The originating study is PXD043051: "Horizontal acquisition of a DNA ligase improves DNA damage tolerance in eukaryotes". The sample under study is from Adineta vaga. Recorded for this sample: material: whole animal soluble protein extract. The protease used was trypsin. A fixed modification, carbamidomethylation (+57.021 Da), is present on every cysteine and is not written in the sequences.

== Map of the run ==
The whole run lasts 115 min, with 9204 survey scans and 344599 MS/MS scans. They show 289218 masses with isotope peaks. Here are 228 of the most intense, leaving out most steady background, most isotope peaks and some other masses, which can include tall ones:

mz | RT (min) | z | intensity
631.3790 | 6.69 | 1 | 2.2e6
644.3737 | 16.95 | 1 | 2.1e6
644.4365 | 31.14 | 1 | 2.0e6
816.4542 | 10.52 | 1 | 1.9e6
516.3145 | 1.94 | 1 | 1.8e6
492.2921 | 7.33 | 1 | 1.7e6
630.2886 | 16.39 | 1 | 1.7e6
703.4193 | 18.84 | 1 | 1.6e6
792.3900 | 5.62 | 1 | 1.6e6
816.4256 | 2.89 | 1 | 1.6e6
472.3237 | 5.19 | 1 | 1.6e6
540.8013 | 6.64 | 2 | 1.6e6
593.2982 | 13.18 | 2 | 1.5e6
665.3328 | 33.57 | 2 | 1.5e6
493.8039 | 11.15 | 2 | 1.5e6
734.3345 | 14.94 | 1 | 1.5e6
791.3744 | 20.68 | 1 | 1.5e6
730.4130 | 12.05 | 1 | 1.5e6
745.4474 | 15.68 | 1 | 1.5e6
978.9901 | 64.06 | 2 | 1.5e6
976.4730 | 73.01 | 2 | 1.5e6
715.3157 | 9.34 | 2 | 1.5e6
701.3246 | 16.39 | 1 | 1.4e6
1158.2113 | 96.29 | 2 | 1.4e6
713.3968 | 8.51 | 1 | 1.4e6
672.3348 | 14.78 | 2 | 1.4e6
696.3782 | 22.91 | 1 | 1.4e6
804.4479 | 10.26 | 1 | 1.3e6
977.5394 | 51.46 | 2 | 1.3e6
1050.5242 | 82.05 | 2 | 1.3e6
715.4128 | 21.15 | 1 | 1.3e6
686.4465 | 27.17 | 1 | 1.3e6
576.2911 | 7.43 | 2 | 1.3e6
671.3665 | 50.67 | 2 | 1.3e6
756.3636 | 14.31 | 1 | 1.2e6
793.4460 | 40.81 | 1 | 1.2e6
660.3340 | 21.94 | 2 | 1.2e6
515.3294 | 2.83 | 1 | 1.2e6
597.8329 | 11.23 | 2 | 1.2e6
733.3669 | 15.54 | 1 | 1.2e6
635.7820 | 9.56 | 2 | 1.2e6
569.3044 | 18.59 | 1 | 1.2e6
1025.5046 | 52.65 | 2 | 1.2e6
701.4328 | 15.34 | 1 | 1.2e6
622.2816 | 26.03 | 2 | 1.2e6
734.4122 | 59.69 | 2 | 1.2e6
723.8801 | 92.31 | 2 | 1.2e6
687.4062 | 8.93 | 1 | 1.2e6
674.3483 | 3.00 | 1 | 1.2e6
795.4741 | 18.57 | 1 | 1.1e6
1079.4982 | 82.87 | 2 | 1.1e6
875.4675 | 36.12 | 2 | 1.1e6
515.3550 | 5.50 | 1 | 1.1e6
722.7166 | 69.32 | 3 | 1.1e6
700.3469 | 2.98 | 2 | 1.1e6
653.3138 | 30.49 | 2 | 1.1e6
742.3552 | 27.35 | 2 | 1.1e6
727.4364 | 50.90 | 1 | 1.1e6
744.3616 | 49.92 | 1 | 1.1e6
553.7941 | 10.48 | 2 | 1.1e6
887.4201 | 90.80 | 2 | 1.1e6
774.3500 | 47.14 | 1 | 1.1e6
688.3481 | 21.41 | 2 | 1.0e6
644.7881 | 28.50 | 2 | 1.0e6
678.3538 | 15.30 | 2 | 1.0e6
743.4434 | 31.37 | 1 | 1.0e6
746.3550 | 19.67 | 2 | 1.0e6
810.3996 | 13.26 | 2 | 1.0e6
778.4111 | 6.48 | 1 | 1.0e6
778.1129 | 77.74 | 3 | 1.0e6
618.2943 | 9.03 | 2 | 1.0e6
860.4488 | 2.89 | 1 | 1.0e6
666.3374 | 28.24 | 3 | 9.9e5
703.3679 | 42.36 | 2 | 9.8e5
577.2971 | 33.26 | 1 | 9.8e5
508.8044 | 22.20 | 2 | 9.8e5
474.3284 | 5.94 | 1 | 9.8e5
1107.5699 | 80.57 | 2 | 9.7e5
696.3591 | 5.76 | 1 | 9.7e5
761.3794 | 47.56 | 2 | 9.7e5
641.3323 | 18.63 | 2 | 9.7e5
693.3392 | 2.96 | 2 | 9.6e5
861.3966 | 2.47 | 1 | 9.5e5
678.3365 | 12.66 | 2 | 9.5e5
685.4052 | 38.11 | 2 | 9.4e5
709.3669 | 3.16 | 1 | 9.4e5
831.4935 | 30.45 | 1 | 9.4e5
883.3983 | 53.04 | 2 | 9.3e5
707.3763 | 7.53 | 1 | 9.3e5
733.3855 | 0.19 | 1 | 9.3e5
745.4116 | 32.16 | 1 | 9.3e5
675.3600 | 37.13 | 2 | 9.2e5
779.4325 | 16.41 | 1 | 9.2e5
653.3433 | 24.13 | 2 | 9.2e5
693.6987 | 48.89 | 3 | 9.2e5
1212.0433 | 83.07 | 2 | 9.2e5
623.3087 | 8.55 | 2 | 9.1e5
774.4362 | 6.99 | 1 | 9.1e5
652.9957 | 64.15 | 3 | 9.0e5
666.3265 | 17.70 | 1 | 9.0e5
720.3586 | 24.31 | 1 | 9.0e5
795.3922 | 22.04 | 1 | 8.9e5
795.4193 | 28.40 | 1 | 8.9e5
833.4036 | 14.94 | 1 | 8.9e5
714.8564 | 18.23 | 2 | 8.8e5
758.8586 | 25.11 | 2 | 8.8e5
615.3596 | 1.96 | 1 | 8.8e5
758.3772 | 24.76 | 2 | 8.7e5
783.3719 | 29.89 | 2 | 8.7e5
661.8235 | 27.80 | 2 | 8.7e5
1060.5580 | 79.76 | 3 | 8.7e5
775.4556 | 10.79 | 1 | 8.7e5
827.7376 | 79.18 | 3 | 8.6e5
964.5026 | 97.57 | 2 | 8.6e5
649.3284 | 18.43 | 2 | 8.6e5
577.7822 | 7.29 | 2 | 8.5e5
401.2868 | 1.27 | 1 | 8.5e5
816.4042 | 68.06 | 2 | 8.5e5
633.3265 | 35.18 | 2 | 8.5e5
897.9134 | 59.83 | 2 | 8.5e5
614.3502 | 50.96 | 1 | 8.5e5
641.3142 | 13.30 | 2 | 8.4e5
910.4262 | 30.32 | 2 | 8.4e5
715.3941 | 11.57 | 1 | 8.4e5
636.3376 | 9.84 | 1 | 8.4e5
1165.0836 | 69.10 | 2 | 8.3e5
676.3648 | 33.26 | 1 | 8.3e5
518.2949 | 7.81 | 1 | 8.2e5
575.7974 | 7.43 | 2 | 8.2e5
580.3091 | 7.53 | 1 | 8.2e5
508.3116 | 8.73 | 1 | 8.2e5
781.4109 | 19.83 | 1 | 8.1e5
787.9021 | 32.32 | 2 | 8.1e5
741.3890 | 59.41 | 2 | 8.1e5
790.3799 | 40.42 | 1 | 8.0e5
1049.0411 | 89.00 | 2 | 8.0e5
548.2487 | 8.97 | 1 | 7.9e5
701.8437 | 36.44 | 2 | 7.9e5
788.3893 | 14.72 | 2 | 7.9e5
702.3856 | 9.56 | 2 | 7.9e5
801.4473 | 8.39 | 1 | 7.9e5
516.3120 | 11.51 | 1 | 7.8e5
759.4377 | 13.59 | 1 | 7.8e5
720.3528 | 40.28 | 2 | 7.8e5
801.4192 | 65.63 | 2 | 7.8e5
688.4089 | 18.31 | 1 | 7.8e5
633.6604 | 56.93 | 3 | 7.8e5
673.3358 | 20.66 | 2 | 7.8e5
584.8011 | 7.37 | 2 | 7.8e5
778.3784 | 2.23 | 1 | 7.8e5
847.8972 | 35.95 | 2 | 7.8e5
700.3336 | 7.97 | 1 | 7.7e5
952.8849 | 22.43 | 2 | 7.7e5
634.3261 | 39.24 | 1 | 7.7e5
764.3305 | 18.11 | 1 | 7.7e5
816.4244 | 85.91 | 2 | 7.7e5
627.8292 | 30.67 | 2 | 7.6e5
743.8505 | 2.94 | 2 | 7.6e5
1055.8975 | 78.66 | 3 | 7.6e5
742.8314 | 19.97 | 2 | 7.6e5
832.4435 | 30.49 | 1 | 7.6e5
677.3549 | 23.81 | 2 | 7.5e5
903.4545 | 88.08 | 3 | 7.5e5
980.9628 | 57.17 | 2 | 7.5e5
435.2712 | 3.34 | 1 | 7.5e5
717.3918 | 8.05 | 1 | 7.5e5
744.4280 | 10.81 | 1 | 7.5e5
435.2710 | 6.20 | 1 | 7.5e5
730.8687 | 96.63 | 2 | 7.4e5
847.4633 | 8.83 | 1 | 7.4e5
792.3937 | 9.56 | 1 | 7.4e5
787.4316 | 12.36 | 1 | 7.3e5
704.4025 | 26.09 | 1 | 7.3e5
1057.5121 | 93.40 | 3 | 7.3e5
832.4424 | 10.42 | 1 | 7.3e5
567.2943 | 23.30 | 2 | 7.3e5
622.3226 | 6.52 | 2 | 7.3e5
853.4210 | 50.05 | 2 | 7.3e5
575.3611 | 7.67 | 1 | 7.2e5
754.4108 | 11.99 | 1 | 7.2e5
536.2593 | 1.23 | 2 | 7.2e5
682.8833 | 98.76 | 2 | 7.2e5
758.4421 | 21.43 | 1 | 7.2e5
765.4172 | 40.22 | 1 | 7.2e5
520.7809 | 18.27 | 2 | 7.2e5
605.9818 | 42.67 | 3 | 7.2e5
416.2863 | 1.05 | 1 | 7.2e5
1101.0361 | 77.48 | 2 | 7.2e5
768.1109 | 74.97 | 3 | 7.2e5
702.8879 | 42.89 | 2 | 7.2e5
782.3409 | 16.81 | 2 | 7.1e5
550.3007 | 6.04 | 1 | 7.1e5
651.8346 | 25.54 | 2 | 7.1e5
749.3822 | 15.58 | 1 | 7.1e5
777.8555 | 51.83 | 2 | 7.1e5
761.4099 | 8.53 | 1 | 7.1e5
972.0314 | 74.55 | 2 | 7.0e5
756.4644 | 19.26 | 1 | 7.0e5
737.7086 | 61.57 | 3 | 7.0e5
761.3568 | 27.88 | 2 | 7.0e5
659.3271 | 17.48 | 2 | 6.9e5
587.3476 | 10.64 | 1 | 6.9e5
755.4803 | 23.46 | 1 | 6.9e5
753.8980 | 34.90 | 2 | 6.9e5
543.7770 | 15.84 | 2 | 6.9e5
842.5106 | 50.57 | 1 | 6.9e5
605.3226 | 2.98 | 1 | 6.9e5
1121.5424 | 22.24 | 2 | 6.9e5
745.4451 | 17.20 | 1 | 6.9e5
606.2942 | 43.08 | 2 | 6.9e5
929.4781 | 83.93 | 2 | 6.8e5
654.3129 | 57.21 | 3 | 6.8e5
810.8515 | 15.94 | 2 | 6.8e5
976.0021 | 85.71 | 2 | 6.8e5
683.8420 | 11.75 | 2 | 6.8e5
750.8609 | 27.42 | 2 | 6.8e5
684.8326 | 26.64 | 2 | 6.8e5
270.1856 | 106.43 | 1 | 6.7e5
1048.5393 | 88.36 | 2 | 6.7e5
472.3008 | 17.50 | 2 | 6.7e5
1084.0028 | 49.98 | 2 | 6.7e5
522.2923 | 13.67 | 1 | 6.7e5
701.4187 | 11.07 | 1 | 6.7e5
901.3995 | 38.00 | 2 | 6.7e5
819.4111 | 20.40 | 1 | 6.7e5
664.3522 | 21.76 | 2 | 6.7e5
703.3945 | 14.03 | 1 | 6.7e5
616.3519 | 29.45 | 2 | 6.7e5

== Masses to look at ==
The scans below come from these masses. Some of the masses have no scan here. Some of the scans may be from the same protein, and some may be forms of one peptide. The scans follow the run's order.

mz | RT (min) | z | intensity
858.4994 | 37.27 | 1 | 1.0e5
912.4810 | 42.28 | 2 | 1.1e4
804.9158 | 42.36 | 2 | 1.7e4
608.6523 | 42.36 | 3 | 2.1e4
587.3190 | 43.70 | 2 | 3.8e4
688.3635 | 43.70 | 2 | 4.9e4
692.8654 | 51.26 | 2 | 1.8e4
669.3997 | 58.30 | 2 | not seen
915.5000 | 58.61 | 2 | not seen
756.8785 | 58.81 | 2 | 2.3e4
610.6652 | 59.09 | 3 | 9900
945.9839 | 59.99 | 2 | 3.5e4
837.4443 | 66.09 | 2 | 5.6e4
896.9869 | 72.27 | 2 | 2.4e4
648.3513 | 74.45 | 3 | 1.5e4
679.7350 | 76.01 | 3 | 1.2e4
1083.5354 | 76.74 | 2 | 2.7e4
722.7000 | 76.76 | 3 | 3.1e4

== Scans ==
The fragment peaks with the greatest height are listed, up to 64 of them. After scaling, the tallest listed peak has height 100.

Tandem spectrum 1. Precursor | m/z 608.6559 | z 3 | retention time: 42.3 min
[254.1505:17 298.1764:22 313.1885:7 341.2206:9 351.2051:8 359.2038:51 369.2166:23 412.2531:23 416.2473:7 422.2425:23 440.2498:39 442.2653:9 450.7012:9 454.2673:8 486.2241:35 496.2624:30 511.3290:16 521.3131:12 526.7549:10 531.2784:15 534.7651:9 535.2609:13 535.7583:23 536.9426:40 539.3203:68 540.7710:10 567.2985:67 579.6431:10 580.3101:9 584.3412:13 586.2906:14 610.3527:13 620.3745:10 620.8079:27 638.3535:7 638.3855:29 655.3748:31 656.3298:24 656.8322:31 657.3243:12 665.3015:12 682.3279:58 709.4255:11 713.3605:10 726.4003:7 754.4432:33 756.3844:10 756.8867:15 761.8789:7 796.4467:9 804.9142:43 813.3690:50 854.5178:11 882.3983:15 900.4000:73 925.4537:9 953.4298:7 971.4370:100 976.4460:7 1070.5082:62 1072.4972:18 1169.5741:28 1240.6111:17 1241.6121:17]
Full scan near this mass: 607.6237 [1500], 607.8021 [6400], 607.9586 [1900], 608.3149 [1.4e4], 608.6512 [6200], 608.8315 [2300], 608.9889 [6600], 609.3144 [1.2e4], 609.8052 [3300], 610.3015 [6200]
Assignments: 359.2038 y3 +PSR; 496.2624 y4 +H; 567.2985 y5 +A; 682.3279 y6 +D; 813.3690 y7 +M; 900.4000 y8 +S; 450.7012 y8++; 971.4370 y9 +A; 486.2241 y9++; 1070.5082 y10 +V; 535.7583 y10++; 1169.5741 y11 +V; 1240.6111 y12 +A; 620.8079 y12++; 656.3298 y13++ +A; 756.3844 y15++ +SI; 804.9142 y16++ +P; 536.9426 y16+++; 579.6431 y17+++ +K; 313.1885 b3 +SKP; 584.3412 b6 +SIA; 655.3748 b7 +A; 754.4432 b8 +V; 665.3015 y6-NH3; 882.3983 y8-H2O; 953.4298 y9-H2O; 526.7549 y10-H2O++; 638.3535 b7-NH3; 369.2166 b8-NH3++; 454.2673 b10-NH3++; 298.1764 internal-PSI; 341.2206 internal-AAVV; 440.2498 internal-PSIAA; 539.3203 internal-PSIAAV; 656.8322 y13++ M+1; 756.8867 y15++ M+1; 1241.6121 y12 M+1
Peptide: SKPSIAAVVASMDAHPSR
Probability: 99%
Other possibilities: none close

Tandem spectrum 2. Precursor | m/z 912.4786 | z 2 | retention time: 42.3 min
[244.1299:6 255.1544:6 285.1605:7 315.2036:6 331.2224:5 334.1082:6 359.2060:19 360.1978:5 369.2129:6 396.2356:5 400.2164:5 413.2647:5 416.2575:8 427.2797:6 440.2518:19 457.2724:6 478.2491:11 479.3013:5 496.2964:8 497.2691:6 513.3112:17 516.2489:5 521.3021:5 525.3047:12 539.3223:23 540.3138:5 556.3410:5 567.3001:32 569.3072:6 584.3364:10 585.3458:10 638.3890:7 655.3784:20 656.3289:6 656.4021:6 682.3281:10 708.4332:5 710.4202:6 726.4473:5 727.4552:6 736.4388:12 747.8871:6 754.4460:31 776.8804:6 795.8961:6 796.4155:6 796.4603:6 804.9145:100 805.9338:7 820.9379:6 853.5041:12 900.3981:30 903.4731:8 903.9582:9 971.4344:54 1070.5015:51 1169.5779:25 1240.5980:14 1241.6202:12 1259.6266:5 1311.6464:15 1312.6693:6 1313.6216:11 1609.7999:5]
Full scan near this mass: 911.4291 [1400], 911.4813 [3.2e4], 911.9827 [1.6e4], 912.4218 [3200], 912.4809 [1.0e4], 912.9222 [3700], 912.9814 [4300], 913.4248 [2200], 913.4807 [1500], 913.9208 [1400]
The same neutral mass as scan 1, in a different charge state and at about the same time. The peaks in common include that scan's y6, y8, y9, y10, y11, y12, y13++ and y16++.
Assignments: 359.2060 y3 +PSR; 567.3001 y5 +AH; 682.3281 y6 +D; 900.3981 y8 +SM; 971.4344 y9 +A; 1070.5015 y10 +V; 1169.5779 y11 +V; 1240.5980 y12 +A; 1311.6464 y13 +A; 656.3289 y13++; 804.9145 y16++ +PSI; 400.2164 b4; 513.3112 b5 +I; 584.3364 b6 +A; 655.3784 b7 +A; 754.4460 b8 +V; 853.5041 b9 +V; 478.2491 y4-H2O; 795.8961 y16-H2O++; 736.4388 b8-H2O; 726.4473 a8; 903.4731 precursor-H2O++; 903.9582 precursor-NH3++; 334.1082 internal-SMD; 369.2129 internal-PSIA; 440.2518 internal-PSIAA; 539.3223 internal-PSIAAV
Peptide: SKPSIAAVVASMDAHPSR
Probability: 99%
Other possibilities: none close

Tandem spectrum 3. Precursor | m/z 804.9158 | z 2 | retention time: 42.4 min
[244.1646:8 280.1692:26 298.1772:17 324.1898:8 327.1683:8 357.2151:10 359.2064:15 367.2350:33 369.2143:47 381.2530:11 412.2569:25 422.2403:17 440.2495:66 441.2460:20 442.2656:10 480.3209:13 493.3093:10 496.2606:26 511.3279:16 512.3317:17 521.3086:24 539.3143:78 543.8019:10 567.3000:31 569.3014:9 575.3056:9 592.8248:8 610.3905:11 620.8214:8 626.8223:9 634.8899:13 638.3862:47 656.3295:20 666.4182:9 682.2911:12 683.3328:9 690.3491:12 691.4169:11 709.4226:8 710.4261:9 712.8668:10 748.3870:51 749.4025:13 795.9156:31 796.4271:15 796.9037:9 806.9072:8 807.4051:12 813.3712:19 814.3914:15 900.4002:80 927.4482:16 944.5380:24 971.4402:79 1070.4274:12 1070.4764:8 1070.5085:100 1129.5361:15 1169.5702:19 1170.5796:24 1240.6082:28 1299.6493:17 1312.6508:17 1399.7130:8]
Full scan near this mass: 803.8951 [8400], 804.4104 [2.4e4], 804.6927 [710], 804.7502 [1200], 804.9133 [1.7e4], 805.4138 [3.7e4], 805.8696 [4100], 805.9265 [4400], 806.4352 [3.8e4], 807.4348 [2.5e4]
Compared with scan 2, the neutral mass is about 215.13 Da lighter. Recurring here: scan 2's y3, y5, y8, y9, y10, y11, y12 and y13++. Shifted by that mass: scan 2's b5 to 298.1772 (b3 here), b6 to 369.2143 (b4 here), b7 to 440.2495 (b5 here), b8 to 539.3143 (b6 here), b9 to 638.3862 (b7 here).
Assignments: 359.2064 y3 +PSR; 496.2606 y4 +H; 567.3000 y5 +A; 813.3712 y7 +MD; 900.4002 y8 +S; 971.4402 y9 +A; 1070.5085 y10 +V; 1169.5702 y11 +V; 1240.6082 y12 +A; 656.3295 y13++ +A; 712.8668 y14++ +I; 298.1772 b3 +PSI; 369.2143 b4 +A; 440.2495 b5 +A; 539.3143 b6 +V; 638.3862 b7 +V; 709.4226 b8 +A; 280.1692 b3-H2O; 422.2403 b5-H2O; 521.3086 b6-H2O; 691.4169 b8-H2O; 412.2569 a5; 511.3279 a6; 610.3905 a7; 795.9156 precursor-H2O++; 357.2151 internal-VVAS; 1170.5796 y11 M+1
Peptide: PSIAAVVASMDAHPSR
Probability: 99%
Other possibilities: none close

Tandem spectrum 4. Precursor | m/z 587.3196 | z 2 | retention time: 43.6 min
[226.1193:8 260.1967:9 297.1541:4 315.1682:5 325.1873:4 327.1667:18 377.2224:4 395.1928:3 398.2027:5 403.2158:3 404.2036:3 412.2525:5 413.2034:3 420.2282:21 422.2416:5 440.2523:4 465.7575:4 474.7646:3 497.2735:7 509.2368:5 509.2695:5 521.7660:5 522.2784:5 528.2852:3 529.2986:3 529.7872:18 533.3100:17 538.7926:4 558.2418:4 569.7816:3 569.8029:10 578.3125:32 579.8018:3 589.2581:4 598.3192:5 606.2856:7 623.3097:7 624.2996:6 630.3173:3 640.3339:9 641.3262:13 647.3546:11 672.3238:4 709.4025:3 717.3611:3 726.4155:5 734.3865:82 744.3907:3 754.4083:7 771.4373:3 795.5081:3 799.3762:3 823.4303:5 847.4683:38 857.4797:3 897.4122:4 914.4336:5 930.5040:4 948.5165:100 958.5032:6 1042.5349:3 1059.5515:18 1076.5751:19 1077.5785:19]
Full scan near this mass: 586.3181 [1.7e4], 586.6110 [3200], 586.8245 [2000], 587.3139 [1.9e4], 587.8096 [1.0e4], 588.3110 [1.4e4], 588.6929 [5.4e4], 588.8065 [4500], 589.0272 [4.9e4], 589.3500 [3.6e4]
Assignments: 260.1967 y2 +LK; 420.2282 y3 +C; 533.3100 y4 +L; 647.3546 y5 +N; 734.3865 y6 +S; 847.4683 y7 +L; 948.5165 y8 +T; 474.7646 y8++; 1076.5751 y9 +Q; 538.7926 y9++; 226.1193 b2 +PQ; 327.1667 b3 +T; 440.2523 b4 +L; 641.3262 b6 +SN; 754.4083 b7 +L; 914.4336 b8 +C; 717.3611 y6-NH3; 930.5040 y8-H2O; 465.7575 y8-H2O++; 1059.5515 y9-NH3; 529.7872 y9-H2O++; 422.2416 b4-H2O; 509.2695 b5-H2O; 623.3097 b6-H2O; 624.2996 b6-NH3; 897.4122 b8-NH3; 412.2525 a4; 726.4155 a7; 578.3125 precursor-H2O++; 297.1541 internal-LSN-H2O; 315.1682 internal-LSN; 1077.5785 y9 M+1
Peptide: PQTLSNLCLK
Probability: 99%
Other possibilities: none close

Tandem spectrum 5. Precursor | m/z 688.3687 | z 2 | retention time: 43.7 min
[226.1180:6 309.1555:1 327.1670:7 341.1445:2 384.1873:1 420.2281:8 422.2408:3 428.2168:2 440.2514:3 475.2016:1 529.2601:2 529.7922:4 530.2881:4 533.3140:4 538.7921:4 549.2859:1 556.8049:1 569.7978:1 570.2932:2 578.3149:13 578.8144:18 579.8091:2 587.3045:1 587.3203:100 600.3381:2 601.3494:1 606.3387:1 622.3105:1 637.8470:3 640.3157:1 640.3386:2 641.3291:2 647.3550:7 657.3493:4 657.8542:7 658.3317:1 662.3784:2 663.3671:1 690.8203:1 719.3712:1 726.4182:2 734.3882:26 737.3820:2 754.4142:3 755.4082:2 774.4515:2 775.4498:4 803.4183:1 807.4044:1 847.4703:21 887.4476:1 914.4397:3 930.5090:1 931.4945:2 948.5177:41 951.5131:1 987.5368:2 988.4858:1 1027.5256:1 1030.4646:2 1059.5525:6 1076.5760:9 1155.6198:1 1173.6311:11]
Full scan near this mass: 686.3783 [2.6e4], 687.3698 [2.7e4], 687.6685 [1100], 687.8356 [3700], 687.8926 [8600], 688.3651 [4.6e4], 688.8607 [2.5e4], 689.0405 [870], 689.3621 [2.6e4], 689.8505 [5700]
Against scan 4, this peptide measures about 202.10 Da heavier. The two peak together, so the shorter may have broken off the longer in the ion source. The peaks in common include scan 4's y3, y4, y5, y6, y7, y8, y9 and y9++. Moved by the same mass: that scan's b2 to 428.2168 (b4 here), b3 to 529.2601 (b5 here).
Assignments: 420.2281 y3 +CLK; 533.3140 y4 +L; 647.3550 y5 +N; 734.3882 y6 +S; 847.4703 y7 +L; 948.5177 y8 +T; 1076.5760 y9 +Q; 538.7921 y9++; 1173.6311 y10 +P; 587.3203 y10++; 637.8470 y11++ +T; 428.2168 b4; 529.2601 b5 +T; 930.5090 y8-H2O; 931.4945 y8-NH3; 1059.5525 y9-NH3; 529.7922 y9-H2O++; 1155.6198 y10-H2O; 578.3149 y10-H2O++; 226.1180 internal-PQ; 309.1555 internal-TPQ-H2O; 327.1670 internal-TPQ; 440.2514 internal-PQTL; 641.3291 internal-PQTLSN; 578.8144 y10-H2O++ M+1
Peptide: TTPQTLSNLCLK
Probability: 99%
Other possibilities: none close

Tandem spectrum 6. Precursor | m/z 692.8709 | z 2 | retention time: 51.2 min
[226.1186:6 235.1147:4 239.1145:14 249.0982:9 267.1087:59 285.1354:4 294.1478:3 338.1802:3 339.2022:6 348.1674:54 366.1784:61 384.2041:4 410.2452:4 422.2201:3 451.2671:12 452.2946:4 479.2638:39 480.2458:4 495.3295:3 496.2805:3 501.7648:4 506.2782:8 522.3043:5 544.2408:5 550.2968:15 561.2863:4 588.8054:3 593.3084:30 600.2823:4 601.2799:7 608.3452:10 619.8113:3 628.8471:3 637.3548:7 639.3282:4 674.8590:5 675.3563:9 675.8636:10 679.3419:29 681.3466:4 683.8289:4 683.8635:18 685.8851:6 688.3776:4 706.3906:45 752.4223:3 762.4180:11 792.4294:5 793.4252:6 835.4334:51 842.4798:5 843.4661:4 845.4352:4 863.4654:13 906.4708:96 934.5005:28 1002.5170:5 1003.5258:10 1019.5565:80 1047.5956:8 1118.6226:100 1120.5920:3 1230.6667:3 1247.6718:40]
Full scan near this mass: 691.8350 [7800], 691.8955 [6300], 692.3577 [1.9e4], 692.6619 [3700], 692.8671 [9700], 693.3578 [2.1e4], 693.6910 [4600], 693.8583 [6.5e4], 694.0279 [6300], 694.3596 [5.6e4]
Assignments: 506.2782 y4; 593.3084 y5 +S; 706.3906 y6 +L; 835.4334 y7 +E; 906.4708 y8 +A; 1019.5565 y9 +I; 1118.6226 y10 +V; 1247.6718 y11 +E; 267.1087 b2 +HE; 366.1784 b3 +V; 479.2638 b4 +I; 550.2968 b5 +A; 679.3419 b6 +E; 792.4294 b7 +L; 688.3776 y6-H2O; 1002.5170 y9-NH3; 501.7648 y9-NH3++; 249.0982 b2-H2O; 348.1674 b3-H2O; 239.1145 a2; 338.1802 a3; 451.2671 a4; 522.3043 a5; 683.8635 precursor-H2O++
Peptide: HEVIAELSTMVR
Probability: 99%
Other possibilities: none close

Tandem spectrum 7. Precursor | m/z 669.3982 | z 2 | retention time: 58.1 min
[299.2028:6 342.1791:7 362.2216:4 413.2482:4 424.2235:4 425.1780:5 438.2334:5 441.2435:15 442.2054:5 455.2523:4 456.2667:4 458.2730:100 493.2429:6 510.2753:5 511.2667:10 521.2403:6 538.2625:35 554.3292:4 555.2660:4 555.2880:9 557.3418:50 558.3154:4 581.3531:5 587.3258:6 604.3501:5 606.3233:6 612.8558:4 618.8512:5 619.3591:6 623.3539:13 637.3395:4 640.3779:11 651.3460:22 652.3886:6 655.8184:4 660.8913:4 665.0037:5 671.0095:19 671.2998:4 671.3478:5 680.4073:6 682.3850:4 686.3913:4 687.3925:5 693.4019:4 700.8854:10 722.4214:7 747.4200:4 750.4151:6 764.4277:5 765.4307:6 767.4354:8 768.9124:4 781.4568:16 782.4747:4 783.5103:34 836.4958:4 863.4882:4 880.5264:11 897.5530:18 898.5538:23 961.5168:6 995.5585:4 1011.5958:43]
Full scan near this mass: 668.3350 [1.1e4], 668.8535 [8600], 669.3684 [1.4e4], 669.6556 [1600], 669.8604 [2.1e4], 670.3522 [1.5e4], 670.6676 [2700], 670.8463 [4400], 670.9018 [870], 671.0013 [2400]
Assignments: 458.2730 y4; 557.3418 y5 +V; 783.5103 y7 +IL; 897.5530 y8 +N; 1011.5958 y9 +N; 612.8558 y12++ +GGV; 441.2435 b5; 555.2880 b6 +N; 781.4568 b8 +IL; 880.5264 b9 +V; 604.3501 y12-NH3++; 424.2235 b5-NH3; 538.2625 b6-NH3; 651.3460 b7-NH3; 764.4277 b8-NH3; 413.2482 a5; 660.8913 precursor-NH3++; 342.1791 internal-NNI
Peptide: LGGVNNILVPSVR
Probability: 99%
Other possibilities: none close

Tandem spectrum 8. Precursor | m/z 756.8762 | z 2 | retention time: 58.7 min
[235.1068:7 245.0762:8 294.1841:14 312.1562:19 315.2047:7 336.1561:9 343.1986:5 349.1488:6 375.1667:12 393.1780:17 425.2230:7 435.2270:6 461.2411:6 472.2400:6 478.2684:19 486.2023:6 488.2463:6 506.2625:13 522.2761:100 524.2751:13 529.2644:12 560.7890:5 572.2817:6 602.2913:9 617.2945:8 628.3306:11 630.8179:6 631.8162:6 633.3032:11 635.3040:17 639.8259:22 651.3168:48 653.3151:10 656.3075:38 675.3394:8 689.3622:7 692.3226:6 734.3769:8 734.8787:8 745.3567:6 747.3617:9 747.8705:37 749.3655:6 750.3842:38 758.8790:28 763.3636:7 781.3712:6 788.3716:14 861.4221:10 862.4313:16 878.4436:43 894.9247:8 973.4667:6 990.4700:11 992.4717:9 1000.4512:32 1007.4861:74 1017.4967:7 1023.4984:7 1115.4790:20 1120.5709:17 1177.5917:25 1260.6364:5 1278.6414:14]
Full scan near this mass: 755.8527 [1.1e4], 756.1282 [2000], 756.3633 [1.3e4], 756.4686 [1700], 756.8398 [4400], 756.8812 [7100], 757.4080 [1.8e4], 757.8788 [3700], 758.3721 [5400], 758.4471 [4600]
Assignments: 294.1841 y2 +FK; 425.2230 y3 +M; 522.2761 y4 +P; 651.3168 y5 +E; 750.3842 y6 +V; 878.4436 y7 +Q; 1007.4861 y8 +E; 1120.5709 y9 +I; 560.7890 y9++; 1177.5917 y10 +G; 1278.6414 y11 +T; 639.8259 y11++; 675.3394 y12++ +A; 235.1068 b2 +YA; 336.1561 b3 +T; 393.1780 b4 +G; 506.2625 b5 +I; 635.3040 b6 +E; 763.3636 b7 +Q; 862.4313 b8 +V; 633.3032 y5-H2O; 861.4221 y7-NH3; 990.4700 y8-NH3; 1260.6364 y11-H2O; 630.8179 y11-H2O++; 375.1667 b4-H2O; 488.2463 b5-H2O; 617.2945 b6-H2O; 745.3567 b7-H2O; 973.4667 b9-H2O; 478.2684 a5; 747.8705 precursor-H2O++; 343.1986 internal-ATGI
Peptide: YATGIEQVEPMFK
Probability: 99%
Other possibilities: none close

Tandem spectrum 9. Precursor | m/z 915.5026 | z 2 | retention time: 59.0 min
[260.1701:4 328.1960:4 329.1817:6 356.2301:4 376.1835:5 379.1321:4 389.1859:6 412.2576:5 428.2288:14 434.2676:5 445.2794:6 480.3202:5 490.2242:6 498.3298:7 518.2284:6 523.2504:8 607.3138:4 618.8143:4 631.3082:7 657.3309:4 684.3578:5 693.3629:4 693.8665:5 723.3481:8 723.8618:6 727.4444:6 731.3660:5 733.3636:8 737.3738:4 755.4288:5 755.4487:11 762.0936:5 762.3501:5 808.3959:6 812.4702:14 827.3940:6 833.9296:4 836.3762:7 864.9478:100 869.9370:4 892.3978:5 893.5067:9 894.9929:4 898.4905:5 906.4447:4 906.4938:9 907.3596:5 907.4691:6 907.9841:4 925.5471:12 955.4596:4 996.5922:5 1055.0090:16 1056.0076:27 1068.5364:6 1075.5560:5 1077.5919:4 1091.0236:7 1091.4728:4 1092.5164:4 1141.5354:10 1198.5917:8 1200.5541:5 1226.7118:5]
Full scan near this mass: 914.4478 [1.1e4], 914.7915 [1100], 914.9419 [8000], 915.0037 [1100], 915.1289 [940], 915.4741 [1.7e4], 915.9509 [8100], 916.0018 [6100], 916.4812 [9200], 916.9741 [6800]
Assignments: 445.2794 y4; 733.3636 y6 +QC; 1075.5560 y10; 428.2288 b4; 755.4487 b7 +TLI; 812.4702 b8 +G; 925.5471 b9 +L; 996.5922 b10 +A; 693.3629 b13++ +TQC; 329.1817 y3-NH3; 684.3578 b13-H2O++; 833.9296 b16-NH3++; 906.4938 precursor-H2O++; 693.8665 b13++ M+1
Peptide: RVGDTLIGLATQCVQAK
Probability: 90%
Other possibilities: none close

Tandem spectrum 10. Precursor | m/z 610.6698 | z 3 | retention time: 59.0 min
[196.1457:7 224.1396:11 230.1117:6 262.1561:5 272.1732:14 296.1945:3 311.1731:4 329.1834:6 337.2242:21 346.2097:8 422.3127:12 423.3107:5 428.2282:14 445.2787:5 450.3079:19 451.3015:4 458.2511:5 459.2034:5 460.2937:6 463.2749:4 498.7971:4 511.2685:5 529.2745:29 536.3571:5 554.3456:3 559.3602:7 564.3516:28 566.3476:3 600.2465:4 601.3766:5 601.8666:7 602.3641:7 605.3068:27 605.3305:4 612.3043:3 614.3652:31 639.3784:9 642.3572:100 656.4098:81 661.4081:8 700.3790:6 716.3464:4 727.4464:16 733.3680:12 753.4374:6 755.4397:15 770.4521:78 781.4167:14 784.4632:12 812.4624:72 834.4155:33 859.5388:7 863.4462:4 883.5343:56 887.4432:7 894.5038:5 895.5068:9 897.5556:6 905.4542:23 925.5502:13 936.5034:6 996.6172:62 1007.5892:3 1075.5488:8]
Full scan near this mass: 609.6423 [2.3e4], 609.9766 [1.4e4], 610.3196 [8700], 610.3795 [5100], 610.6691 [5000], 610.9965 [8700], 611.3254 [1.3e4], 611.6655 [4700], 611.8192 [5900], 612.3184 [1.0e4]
Same neutral mass as scan 9, at another charge and at about the same time. The peaks in common include that scan's b4, b7, b8, b9, y4, y6 and y10.
Assignments: 346.2097 y3 +QAK; 445.2787 y4 +V; 605.3068 y5 +C; 733.3680 y6 +Q; 834.4155 y7 +T; 905.4542 y8 +A; 1075.5488 y10 +GL; 428.2282 b4; 529.2745 b5 +T; 642.3572 b6 +L; 755.4397 b7 +I; 812.4624 b8 +G; 925.5502 b9 +L; 463.2749 b9++; 498.7971 b10++ +A; 329.1834 y3-NH3; 716.3464 y6-NH3; 887.4432 y8-H2O; 511.2685 b5-H2O; 614.3652 a6; 727.4464 a7; 897.5556 a9; 459.2034 internal-CVQA
Peptide: RVGDTLIGLATQCVQAK
Probability: 99%
Other possibilities: none close

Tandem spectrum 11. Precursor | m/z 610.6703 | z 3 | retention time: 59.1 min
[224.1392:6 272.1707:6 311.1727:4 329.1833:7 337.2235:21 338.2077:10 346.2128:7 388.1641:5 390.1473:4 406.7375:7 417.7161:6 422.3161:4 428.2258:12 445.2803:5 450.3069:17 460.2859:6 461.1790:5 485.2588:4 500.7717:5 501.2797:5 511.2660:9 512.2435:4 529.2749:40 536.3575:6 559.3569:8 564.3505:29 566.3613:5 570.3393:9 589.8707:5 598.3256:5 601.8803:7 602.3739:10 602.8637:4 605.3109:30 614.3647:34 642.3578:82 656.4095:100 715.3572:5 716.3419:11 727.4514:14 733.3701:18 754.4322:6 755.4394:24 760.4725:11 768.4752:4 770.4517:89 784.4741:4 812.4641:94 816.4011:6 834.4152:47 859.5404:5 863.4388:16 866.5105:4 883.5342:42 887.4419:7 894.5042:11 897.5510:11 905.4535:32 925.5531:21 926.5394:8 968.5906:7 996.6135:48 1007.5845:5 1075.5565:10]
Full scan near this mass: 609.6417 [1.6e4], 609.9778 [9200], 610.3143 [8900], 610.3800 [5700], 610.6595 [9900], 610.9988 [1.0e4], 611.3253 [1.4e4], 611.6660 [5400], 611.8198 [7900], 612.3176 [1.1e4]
The same precursor as scan 10 and at about the same time. Shared peaks include that scan's b9, y3, y4, y5, y6, y7, y8 and y10.
Assignments: 346.2128 y3 +QAK; 445.2803 y4 +V; 605.3109 y5 +C; 733.3701 y6 +Q; 834.4152 y7 +T; 417.7161 y7++; 905.4535 y8 +A; 1075.5565 y10 +GL; 428.2258 b4; 529.2749 b5 +T; 642.3578 b6 +L; 755.4394 b7 +I; 812.4641 b8 +G; 406.7375 b8++; 925.5531 b9 +L; 329.1833 y3-NH3; 716.3419 y6-NH3; 816.4011 y7-H2O; 887.4419 y8-H2O; 500.7717 y9-H2O++; 511.2660 b5-H2O; 512.2435 b5-NH3; 501.2797 a5; 614.3647 a6; 727.4514 a7; 784.4741 a8; 897.5510 a9; 388.1641 internal-QCV; 390.1473 internal-TQC
Peptide: RVGDTLIGLATQCVQAK
Probability: 99%
Other possibilities: none close

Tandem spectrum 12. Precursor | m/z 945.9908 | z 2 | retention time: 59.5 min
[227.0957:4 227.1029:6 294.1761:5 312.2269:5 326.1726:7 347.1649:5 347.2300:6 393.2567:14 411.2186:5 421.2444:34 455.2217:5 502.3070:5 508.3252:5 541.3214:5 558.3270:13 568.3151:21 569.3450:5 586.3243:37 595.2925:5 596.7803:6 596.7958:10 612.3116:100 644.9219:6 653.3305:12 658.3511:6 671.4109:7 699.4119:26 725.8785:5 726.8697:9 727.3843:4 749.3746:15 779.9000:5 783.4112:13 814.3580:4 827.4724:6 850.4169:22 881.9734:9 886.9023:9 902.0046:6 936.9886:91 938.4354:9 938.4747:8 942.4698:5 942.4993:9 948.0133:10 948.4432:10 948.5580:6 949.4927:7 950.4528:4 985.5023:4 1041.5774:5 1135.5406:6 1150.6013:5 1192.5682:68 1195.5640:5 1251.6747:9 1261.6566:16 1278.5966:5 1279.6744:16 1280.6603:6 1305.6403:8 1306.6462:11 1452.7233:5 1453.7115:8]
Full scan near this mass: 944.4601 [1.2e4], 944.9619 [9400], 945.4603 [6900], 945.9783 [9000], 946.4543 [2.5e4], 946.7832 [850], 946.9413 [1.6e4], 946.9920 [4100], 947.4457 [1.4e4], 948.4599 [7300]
Assignments: 347.1649 y3 +GDR; 612.3116 y6 +PPA; 749.3746 y7 +H; 850.4169 y8 +T; 949.4927 y9 +V; 1135.5406 y11 +AD; 1192.5682 y12 +G; 596.7958 y12++; 1305.6403 y13 +I; 653.3305 y13++; 1452.7233 y14 +F; 726.8697 y14++; 783.4112 y15++ +I; 227.1029 b2 +EP; 326.1726 b3 +V; 586.3243 b5 +IF; 699.4119 b6 +I; 827.4724 b8 +GA; 942.4993 b9 +D; 1041.5774 b10 +V; 1279.6744 b12 +TH; 595.2925 y6-NH3; 421.2444 b4-H2O; 568.3151 b5-H2O; 1261.6566 b12-H2O; 671.4109 a6; 1251.6747 a12; 936.9886 precursor-H2O++; 1306.6462 y13 M+1
Peptide: EPVIFIGADVTHPPAGDR
Probability: 99%
Other possibilities: none close

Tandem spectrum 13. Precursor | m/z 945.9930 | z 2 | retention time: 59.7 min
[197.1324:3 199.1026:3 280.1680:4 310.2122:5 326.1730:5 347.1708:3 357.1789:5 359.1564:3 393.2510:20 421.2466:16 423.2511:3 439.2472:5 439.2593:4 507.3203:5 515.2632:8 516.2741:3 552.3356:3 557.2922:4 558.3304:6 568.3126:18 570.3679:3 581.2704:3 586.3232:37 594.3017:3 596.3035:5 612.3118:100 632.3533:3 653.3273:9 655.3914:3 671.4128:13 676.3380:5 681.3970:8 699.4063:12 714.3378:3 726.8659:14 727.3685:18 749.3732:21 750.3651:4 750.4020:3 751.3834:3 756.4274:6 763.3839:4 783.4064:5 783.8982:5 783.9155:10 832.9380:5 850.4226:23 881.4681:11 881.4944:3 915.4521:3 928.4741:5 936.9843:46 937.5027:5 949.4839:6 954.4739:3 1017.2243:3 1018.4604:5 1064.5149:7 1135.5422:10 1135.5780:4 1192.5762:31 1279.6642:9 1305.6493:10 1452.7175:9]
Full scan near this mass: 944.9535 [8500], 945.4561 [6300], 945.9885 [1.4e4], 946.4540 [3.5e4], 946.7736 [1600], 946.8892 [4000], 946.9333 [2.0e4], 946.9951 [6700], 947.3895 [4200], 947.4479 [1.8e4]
The same precursor as scan 12 and at about the same time. Shared peaks include that scan's y9, y11, y12, y13, y13++, y14, y14++ and y15++.
Assignments: 347.1708 y3 +GDR; 515.2632 y5 +PA; 612.3118 y6 +P; 749.3732 y7 +H; 850.4226 y8 +T; 949.4839 y9 +V; 1064.5149 y10 +D; 1135.5422 y11 +A; 1192.5762 y12 +G; 1305.6493 y13 +I; 653.3273 y13++; 1452.7175 y14 +F; 726.8659 y14++; 783.4064 y15++ +I; 832.9380 y16++ +V; 881.4681 y17++ +P; 326.1730 b3 +EPV; 439.2593 b4 +I; 586.3232 b5 +F; 699.4063 b6 +I; 756.4274 b7 +G; 1279.6642 b12; 594.3017 y6-H2O; 421.2466 b4-H2O; 568.3126 b5-H2O; 681.3970 b6-H2O; 558.3304 a5; 671.4128 a6; 936.9843 precursor-H2O++; 310.2122 internal-PVI; 357.1789 internal-IGAD; 570.3679 internal-PVIFI; 727.3685 y14++ M+1
Peptide: EPVIFIGADVTHPPAGDR
Probability: 99%
Other possibilities: none close

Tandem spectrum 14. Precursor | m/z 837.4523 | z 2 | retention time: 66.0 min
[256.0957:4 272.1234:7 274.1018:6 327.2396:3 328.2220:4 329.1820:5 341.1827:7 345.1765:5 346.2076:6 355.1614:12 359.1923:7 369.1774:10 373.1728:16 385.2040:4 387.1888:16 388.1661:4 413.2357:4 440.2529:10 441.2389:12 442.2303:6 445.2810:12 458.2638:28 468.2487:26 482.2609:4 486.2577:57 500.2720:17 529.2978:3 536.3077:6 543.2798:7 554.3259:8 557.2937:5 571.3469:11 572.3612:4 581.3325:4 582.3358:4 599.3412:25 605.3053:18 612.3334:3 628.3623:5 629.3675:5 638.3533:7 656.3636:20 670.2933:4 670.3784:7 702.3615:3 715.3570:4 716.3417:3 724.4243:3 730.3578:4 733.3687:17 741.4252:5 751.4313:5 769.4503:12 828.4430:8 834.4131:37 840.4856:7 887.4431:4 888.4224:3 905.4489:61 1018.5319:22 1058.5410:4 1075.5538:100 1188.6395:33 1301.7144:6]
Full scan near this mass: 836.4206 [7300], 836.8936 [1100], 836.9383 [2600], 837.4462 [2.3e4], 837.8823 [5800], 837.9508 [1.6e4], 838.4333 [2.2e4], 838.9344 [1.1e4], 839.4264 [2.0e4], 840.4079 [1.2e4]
Compared with scan 10, the neutral mass is about 156.10 Da lighter. Shared peaks include scan 10's y3, y4, y5, y6, y7, y8 and y10. Moved by the same mass: scan 10's b4 to 272.1234 (b3 here), b5 to 373.1728 (b4 here), b6 to 486.2577 (b5 here), b7 to 599.3412 (b6 here), b8 to 656.3636 (b7 here).
Assignments: 346.2076 y3 +QAK; 445.2810 y4 +V; 605.3053 y5 +C; 733.3687 y6 +Q; 834.4131 y7 +T; 905.4489 y8 +A; 1018.5319 y9 +L; 1075.5538 y10 +G; 1188.6395 y11 +I; 1301.7144 y12 +L; 272.1234 b3 +VGD; 373.1728 b4 +T; 486.2577 b5 +L; 599.3412 b6 +I; 656.3636 b7 +G; 769.4503 b8 +L; 840.4856 b9 +A; 329.1820 y3-NH3; 716.3417 y6-NH3; 887.4431 y8-H2O; 888.4224 y8-NH3; 1058.5410 y10-NH3; 355.1614 b4-H2O; 468.2487 b5-H2O; 581.3325 b6-H2O; 638.3533 b7-H2O; 751.4313 b8-H2O; 345.1765 a4; 458.2638 a5; 571.3469 a6; 628.3623 a7; 828.4430 precursor-H2O++; 274.1018 internal-GDT; 328.2220 internal-TLI; 387.1888 internal-GDTL; 388.1661 internal-QCV
Peptide: VGDTLIGLATQCVQAK
Probability: 99%
Other possibilities: none close

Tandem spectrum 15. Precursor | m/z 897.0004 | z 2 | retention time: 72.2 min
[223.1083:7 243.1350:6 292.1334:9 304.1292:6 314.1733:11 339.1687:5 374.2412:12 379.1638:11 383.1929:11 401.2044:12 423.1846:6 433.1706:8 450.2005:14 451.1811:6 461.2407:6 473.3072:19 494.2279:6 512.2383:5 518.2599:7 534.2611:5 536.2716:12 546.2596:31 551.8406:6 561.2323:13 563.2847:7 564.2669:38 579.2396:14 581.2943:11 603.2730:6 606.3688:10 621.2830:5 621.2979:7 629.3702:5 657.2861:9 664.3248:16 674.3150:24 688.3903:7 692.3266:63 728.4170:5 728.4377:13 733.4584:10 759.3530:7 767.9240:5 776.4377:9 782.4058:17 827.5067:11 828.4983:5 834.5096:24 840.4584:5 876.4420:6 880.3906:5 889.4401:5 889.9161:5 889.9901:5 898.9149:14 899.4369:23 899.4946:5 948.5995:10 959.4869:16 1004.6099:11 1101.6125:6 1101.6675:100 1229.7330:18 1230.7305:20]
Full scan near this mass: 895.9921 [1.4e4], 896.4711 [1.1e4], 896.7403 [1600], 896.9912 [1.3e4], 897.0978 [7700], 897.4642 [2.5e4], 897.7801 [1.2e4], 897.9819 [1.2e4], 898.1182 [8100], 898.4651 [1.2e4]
Assignments: 374.2412 y3 +VQK; 473.3072 y4 +V; 733.4584 y6 +FI; 834.5096 y7 +T; 1004.6099 y9 +GI; 1101.6675 y10 +P; 1229.7330 y11 +Q; 840.4584 y15++; 243.1350 b2 +LE; 314.1733 b3 +A; 401.2044 b4 +S; 564.2669 b5 +Y; 692.3266 b6 +Q; 959.4869 b9 +PGI; 606.3688 y11-H2O++; 688.3903 y12-NH3++; 383.1929 b4-H2O; 546.2596 b5-H2O; 674.3150 b6-H2O; 536.2716 a5; 379.1638 internal-SYQ; 450.2005 internal-ASYQ; 451.1811 internal-EASY; 629.3702 internal-PGITFI; 1230.7305 y11 M+1
Peptide: LEASYQPGITFIVVQK
Probability: 99%
Other possibilities: none close

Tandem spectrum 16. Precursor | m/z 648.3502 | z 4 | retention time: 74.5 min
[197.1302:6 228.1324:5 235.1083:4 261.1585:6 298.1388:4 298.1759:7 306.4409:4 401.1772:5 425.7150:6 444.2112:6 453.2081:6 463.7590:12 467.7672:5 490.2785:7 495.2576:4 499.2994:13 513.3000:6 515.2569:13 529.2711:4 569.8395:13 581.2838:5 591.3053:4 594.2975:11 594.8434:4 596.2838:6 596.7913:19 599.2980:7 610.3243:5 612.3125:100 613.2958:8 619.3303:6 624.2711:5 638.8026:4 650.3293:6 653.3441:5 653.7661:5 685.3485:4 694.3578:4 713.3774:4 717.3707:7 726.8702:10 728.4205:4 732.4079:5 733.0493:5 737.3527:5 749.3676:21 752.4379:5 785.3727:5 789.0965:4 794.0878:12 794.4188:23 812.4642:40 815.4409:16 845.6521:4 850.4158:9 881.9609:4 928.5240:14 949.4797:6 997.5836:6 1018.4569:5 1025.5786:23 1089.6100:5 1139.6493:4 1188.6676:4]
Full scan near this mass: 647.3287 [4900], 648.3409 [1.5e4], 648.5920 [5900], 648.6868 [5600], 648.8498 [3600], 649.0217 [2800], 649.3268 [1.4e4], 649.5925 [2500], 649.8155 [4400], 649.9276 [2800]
Compared with scan 13, this peptide measures about 699.40 Da heavier. Shared peaks include that scan's y5, y6, y7, y8, y9 and y14++. Shifted by that mass: that scan's b3 to 1025.5786 (b9 here).
Assignments: 515.2569 y5; 612.3125 y6 +P; 749.3676 y7 +H; 850.4158 y8 +T; 425.7150 y8++; 949.4797 y9 +V; 596.7913 y12++ +GAD; 726.8702 y14++ +FI; 794.0878 y22+++; 298.1759 b3 +PIS; 463.7590 b8++; 1025.5786 b9 +V; 513.3000 b9++; 569.8395 b10++ +I; 728.4205 b13++ +FIG; 401.1772 y4-NH3; 594.2975 y6-H2O; 812.4642 b15-H2O++; 997.5836 a9; 197.1302 internal-PV; 261.1585 internal-IF; 453.2081 internal-DVTH; 490.2785 internal-SVFR; 794.4188 y22+++ M+1
Peptide: PISVFREPVIFIGADVTHPPAGDR
Probability: 99%
Other possibilities: none close

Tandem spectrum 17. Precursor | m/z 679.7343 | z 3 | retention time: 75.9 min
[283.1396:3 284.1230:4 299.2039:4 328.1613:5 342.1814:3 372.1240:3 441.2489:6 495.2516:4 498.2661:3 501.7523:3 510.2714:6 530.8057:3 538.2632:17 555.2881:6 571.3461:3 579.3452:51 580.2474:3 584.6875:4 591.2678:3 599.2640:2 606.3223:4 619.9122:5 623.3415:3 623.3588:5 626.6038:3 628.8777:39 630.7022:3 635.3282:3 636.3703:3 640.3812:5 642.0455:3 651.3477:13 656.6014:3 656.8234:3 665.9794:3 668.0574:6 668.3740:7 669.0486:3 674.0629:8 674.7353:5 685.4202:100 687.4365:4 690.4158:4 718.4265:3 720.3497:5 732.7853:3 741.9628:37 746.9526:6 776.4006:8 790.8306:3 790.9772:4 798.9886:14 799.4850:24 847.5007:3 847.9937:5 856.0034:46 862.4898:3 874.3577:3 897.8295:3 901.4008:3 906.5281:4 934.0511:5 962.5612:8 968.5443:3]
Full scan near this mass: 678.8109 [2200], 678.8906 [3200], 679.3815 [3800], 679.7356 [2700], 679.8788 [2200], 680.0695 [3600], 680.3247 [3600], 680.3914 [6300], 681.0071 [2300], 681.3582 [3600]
Relative to scan 7, this peptide measures about 699.40 Da heavier. Shared peaks include that scan's b5 and b6. Shifted by that mass, divided by the ion's charge: scan 7's y12++ to 962.5612 (y18++ here).
Assignments: 718.4265 y6; 579.3452 y10++; 628.8777 y11++ +V; 685.4202 y12++ +L; 741.9628 y13++ +I; 798.9886 y14++ +N; 856.0034 y15++ +N; 934.0511 y17++ +GV; 962.5612 y18++ +G; 642.0455 y18+++; 441.2489 b5; 555.2881 b6 +N; 668.3740 b7 +I; 847.5007 y15-NH3++; 538.2632 b6-NH3; 651.3477 b7-NH3; 640.3812 a7; 674.0629 precursor-NH3+++; 328.1613 internal-VNN; 799.4850 y14++ M+1
Peptide: LGGVNNILVPSVRPISVFR
Probability: 99%
Other possibilities: none close

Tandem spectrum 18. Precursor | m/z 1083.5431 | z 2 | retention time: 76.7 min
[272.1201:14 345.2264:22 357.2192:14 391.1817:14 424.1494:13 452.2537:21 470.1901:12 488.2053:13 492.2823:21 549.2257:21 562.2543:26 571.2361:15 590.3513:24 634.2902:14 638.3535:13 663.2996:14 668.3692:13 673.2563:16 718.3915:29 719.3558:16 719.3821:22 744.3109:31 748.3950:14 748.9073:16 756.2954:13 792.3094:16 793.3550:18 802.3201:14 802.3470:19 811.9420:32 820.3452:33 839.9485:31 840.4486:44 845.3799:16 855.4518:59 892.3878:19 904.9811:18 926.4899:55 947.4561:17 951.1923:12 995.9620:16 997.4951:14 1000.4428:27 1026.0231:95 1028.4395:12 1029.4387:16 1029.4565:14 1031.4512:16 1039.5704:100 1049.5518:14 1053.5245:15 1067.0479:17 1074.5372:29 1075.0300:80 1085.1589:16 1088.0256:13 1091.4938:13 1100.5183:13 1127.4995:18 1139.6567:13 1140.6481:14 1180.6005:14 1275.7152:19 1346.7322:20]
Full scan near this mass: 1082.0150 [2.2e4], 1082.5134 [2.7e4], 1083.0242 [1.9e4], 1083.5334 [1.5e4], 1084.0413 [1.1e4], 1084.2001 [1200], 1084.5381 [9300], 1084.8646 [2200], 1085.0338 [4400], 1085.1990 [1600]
Assignments: 345.2264 y3 +AVR; 718.3915 y6 +ELM; 855.4518 y7 +H; 926.4899 y8 +A; 1039.5704 y9 +L; 1275.7152 y11 +HV; 638.3535 y11++; 1346.7322 y12 +A; 839.9485 y15++ +GQF; 1026.0231 y19++; 272.1201 b3 +DGV; 488.2053 b5 +SE; 820.3452 b8 +GQF; 1028.4395 b10 +AH; 1127.4995 b11 +V; 470.1901 b5-H2O; 802.3470 b8-H2O; 1000.4428 a10; 1074.5372 precursor-H2O++; 1075.0300 precursor-NH3++; 840.4486 y15++ M+1
Peptide: DGVSEGQFAHVLAHELMAVR
Probability: 99%
Other possibilities: none close

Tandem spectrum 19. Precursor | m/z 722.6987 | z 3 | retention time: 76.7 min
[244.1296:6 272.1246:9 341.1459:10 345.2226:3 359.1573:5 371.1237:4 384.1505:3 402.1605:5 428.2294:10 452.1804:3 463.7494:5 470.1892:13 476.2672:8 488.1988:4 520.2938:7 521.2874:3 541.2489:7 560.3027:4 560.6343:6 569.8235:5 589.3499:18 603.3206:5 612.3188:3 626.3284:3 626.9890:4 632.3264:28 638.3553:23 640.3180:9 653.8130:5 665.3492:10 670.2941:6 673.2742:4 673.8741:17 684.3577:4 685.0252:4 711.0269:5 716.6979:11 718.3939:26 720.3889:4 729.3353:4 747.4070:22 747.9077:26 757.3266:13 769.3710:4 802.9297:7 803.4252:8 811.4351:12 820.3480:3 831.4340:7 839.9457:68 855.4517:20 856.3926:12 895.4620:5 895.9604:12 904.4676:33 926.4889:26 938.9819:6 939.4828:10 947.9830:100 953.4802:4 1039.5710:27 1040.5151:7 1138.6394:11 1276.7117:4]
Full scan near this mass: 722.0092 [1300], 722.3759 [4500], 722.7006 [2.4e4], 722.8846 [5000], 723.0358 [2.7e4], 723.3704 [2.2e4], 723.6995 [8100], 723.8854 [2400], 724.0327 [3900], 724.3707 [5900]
Same neutral mass as scan 18, at another charge and at about the same time. The peaks in common include that scan's b8, y3, y6, y7, y8, y9, y11++ and y15++.
Assignments: 345.2226 y3 +AVR; 476.2672 y4 +M; 589.3499 y5 +L; 718.3939 y6 +E; 855.4517 y7 +H; 428.2294 y7++; 926.4889 y8 +A; 463.7494 y8++; 1039.5710 y9 +L; 520.2938 y9++; 1138.6394 y10 +V; 569.8235 y10++; 638.3553 y11++ +H; 673.8741 y12++ +A; 747.4070 y13++ +F; 811.4351 y14++ +Q; 839.9457 y15++ +G; 904.4676 y16++ +E; 947.9830 y17++ +S; 632.3264 y17+++; 665.3492 y18+++ +V; 684.3577 y19+++ +G; 272.1246 b3 +DGV; 359.1573 b4 +S; 488.1988 b5 +E; 673.2742 b7 +GQ; 820.3480 b8 +F; 802.9297 y14-NH3++; 831.4340 y15-NH3++; 895.4620 y16-H2O++; 895.9604 y16-NH3++; 938.9819 y17-H2O++; 341.1459 b4-H2O; 470.1892 b5-H2O; 244.1296 a3; 716.6979 precursor-H2O+++; 402.1605 internal-SEGQ; 747.9077 y13++ M+1; 803.4252 y14-NH3++ M+1; 939.4828 y17-H2O++ M+1
Peptide: DGVSEGQFAHVLAHELMAVR
Probability: 99%
Other possibilities: none close

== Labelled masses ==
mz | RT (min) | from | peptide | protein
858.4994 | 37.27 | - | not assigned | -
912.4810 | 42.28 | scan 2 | SKPSIAAVVASMDAHPSR | Protein argonaute-1 (A0A814E410)
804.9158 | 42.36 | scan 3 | PSIAAVVASMDAHPSR | Protein argonaute-1 (A0A814E410)
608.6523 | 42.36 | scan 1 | SKPSIAAVVASMDAHPSR | Protein argonaute-1 (A0A814E410)
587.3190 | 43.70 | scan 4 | PQTLSNLCLK | Protein argonaute-1 (A0A814E410)
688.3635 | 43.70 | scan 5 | TTPQTLSNLCLK | Protein argonaute-1 (A0A814E410)
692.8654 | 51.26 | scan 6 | HEVIAELSTMVR | Protein argonaute-1 (A0A814E410)
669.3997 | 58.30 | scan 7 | LGGVNNILVPSVR | Protein argonaute-1 (A0A814E410)
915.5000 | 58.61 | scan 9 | RVGDTLIGLATQCVQAK | Protein argonaute-1 (A0A814E410)
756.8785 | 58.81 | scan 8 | YATGIEQVEPMFK | Protein argonaute-1 (A0A814E410)
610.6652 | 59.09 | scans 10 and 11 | RVGDTLIGLATQCVQAK | Protein argonaute-1 (A0A814E410)
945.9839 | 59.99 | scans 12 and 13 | EPVIFIGADVTHPPAGDR | Protein argonaute-1 (A0A814E410)
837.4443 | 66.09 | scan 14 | VGDTLIGLATQCVQAK | Protein argonaute-1 (A0A814E410)
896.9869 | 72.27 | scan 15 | LEASYQPGITFIVVQK | Protein argonaute-1 (A0A814E410)
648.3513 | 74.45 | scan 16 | PISVFREPVIFIGADVTHPPAGDR | Protein argonaute-1 (A0A814E410)
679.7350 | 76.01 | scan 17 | LGGVNNILVPSVRPISVFR | Protein argonaute-1 (A0A814E410)
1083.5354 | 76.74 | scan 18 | DGVSEGQFAHVLAHELMAVR | Protein argonaute-1 (A0A814E410)
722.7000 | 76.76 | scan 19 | DGVSEGQFAHVLAHELMAVR | Protein argonaute-1 (A0A814E410)

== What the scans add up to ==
- Scans 1, 2, 3, 4, 5, 6, 7, 8, 9, 10, 11, 12, 13, 14, 15, 16, 17, 18 and 19: 14 peptides of Protein argonaute-1 (BJG266_LOCUS9164, A0A814E410, Adineta steineri). These scans cover residues 536-548, 576-592, 597-608, 613-667, 679-690, 712-731 and 737-752 of its 904 residues.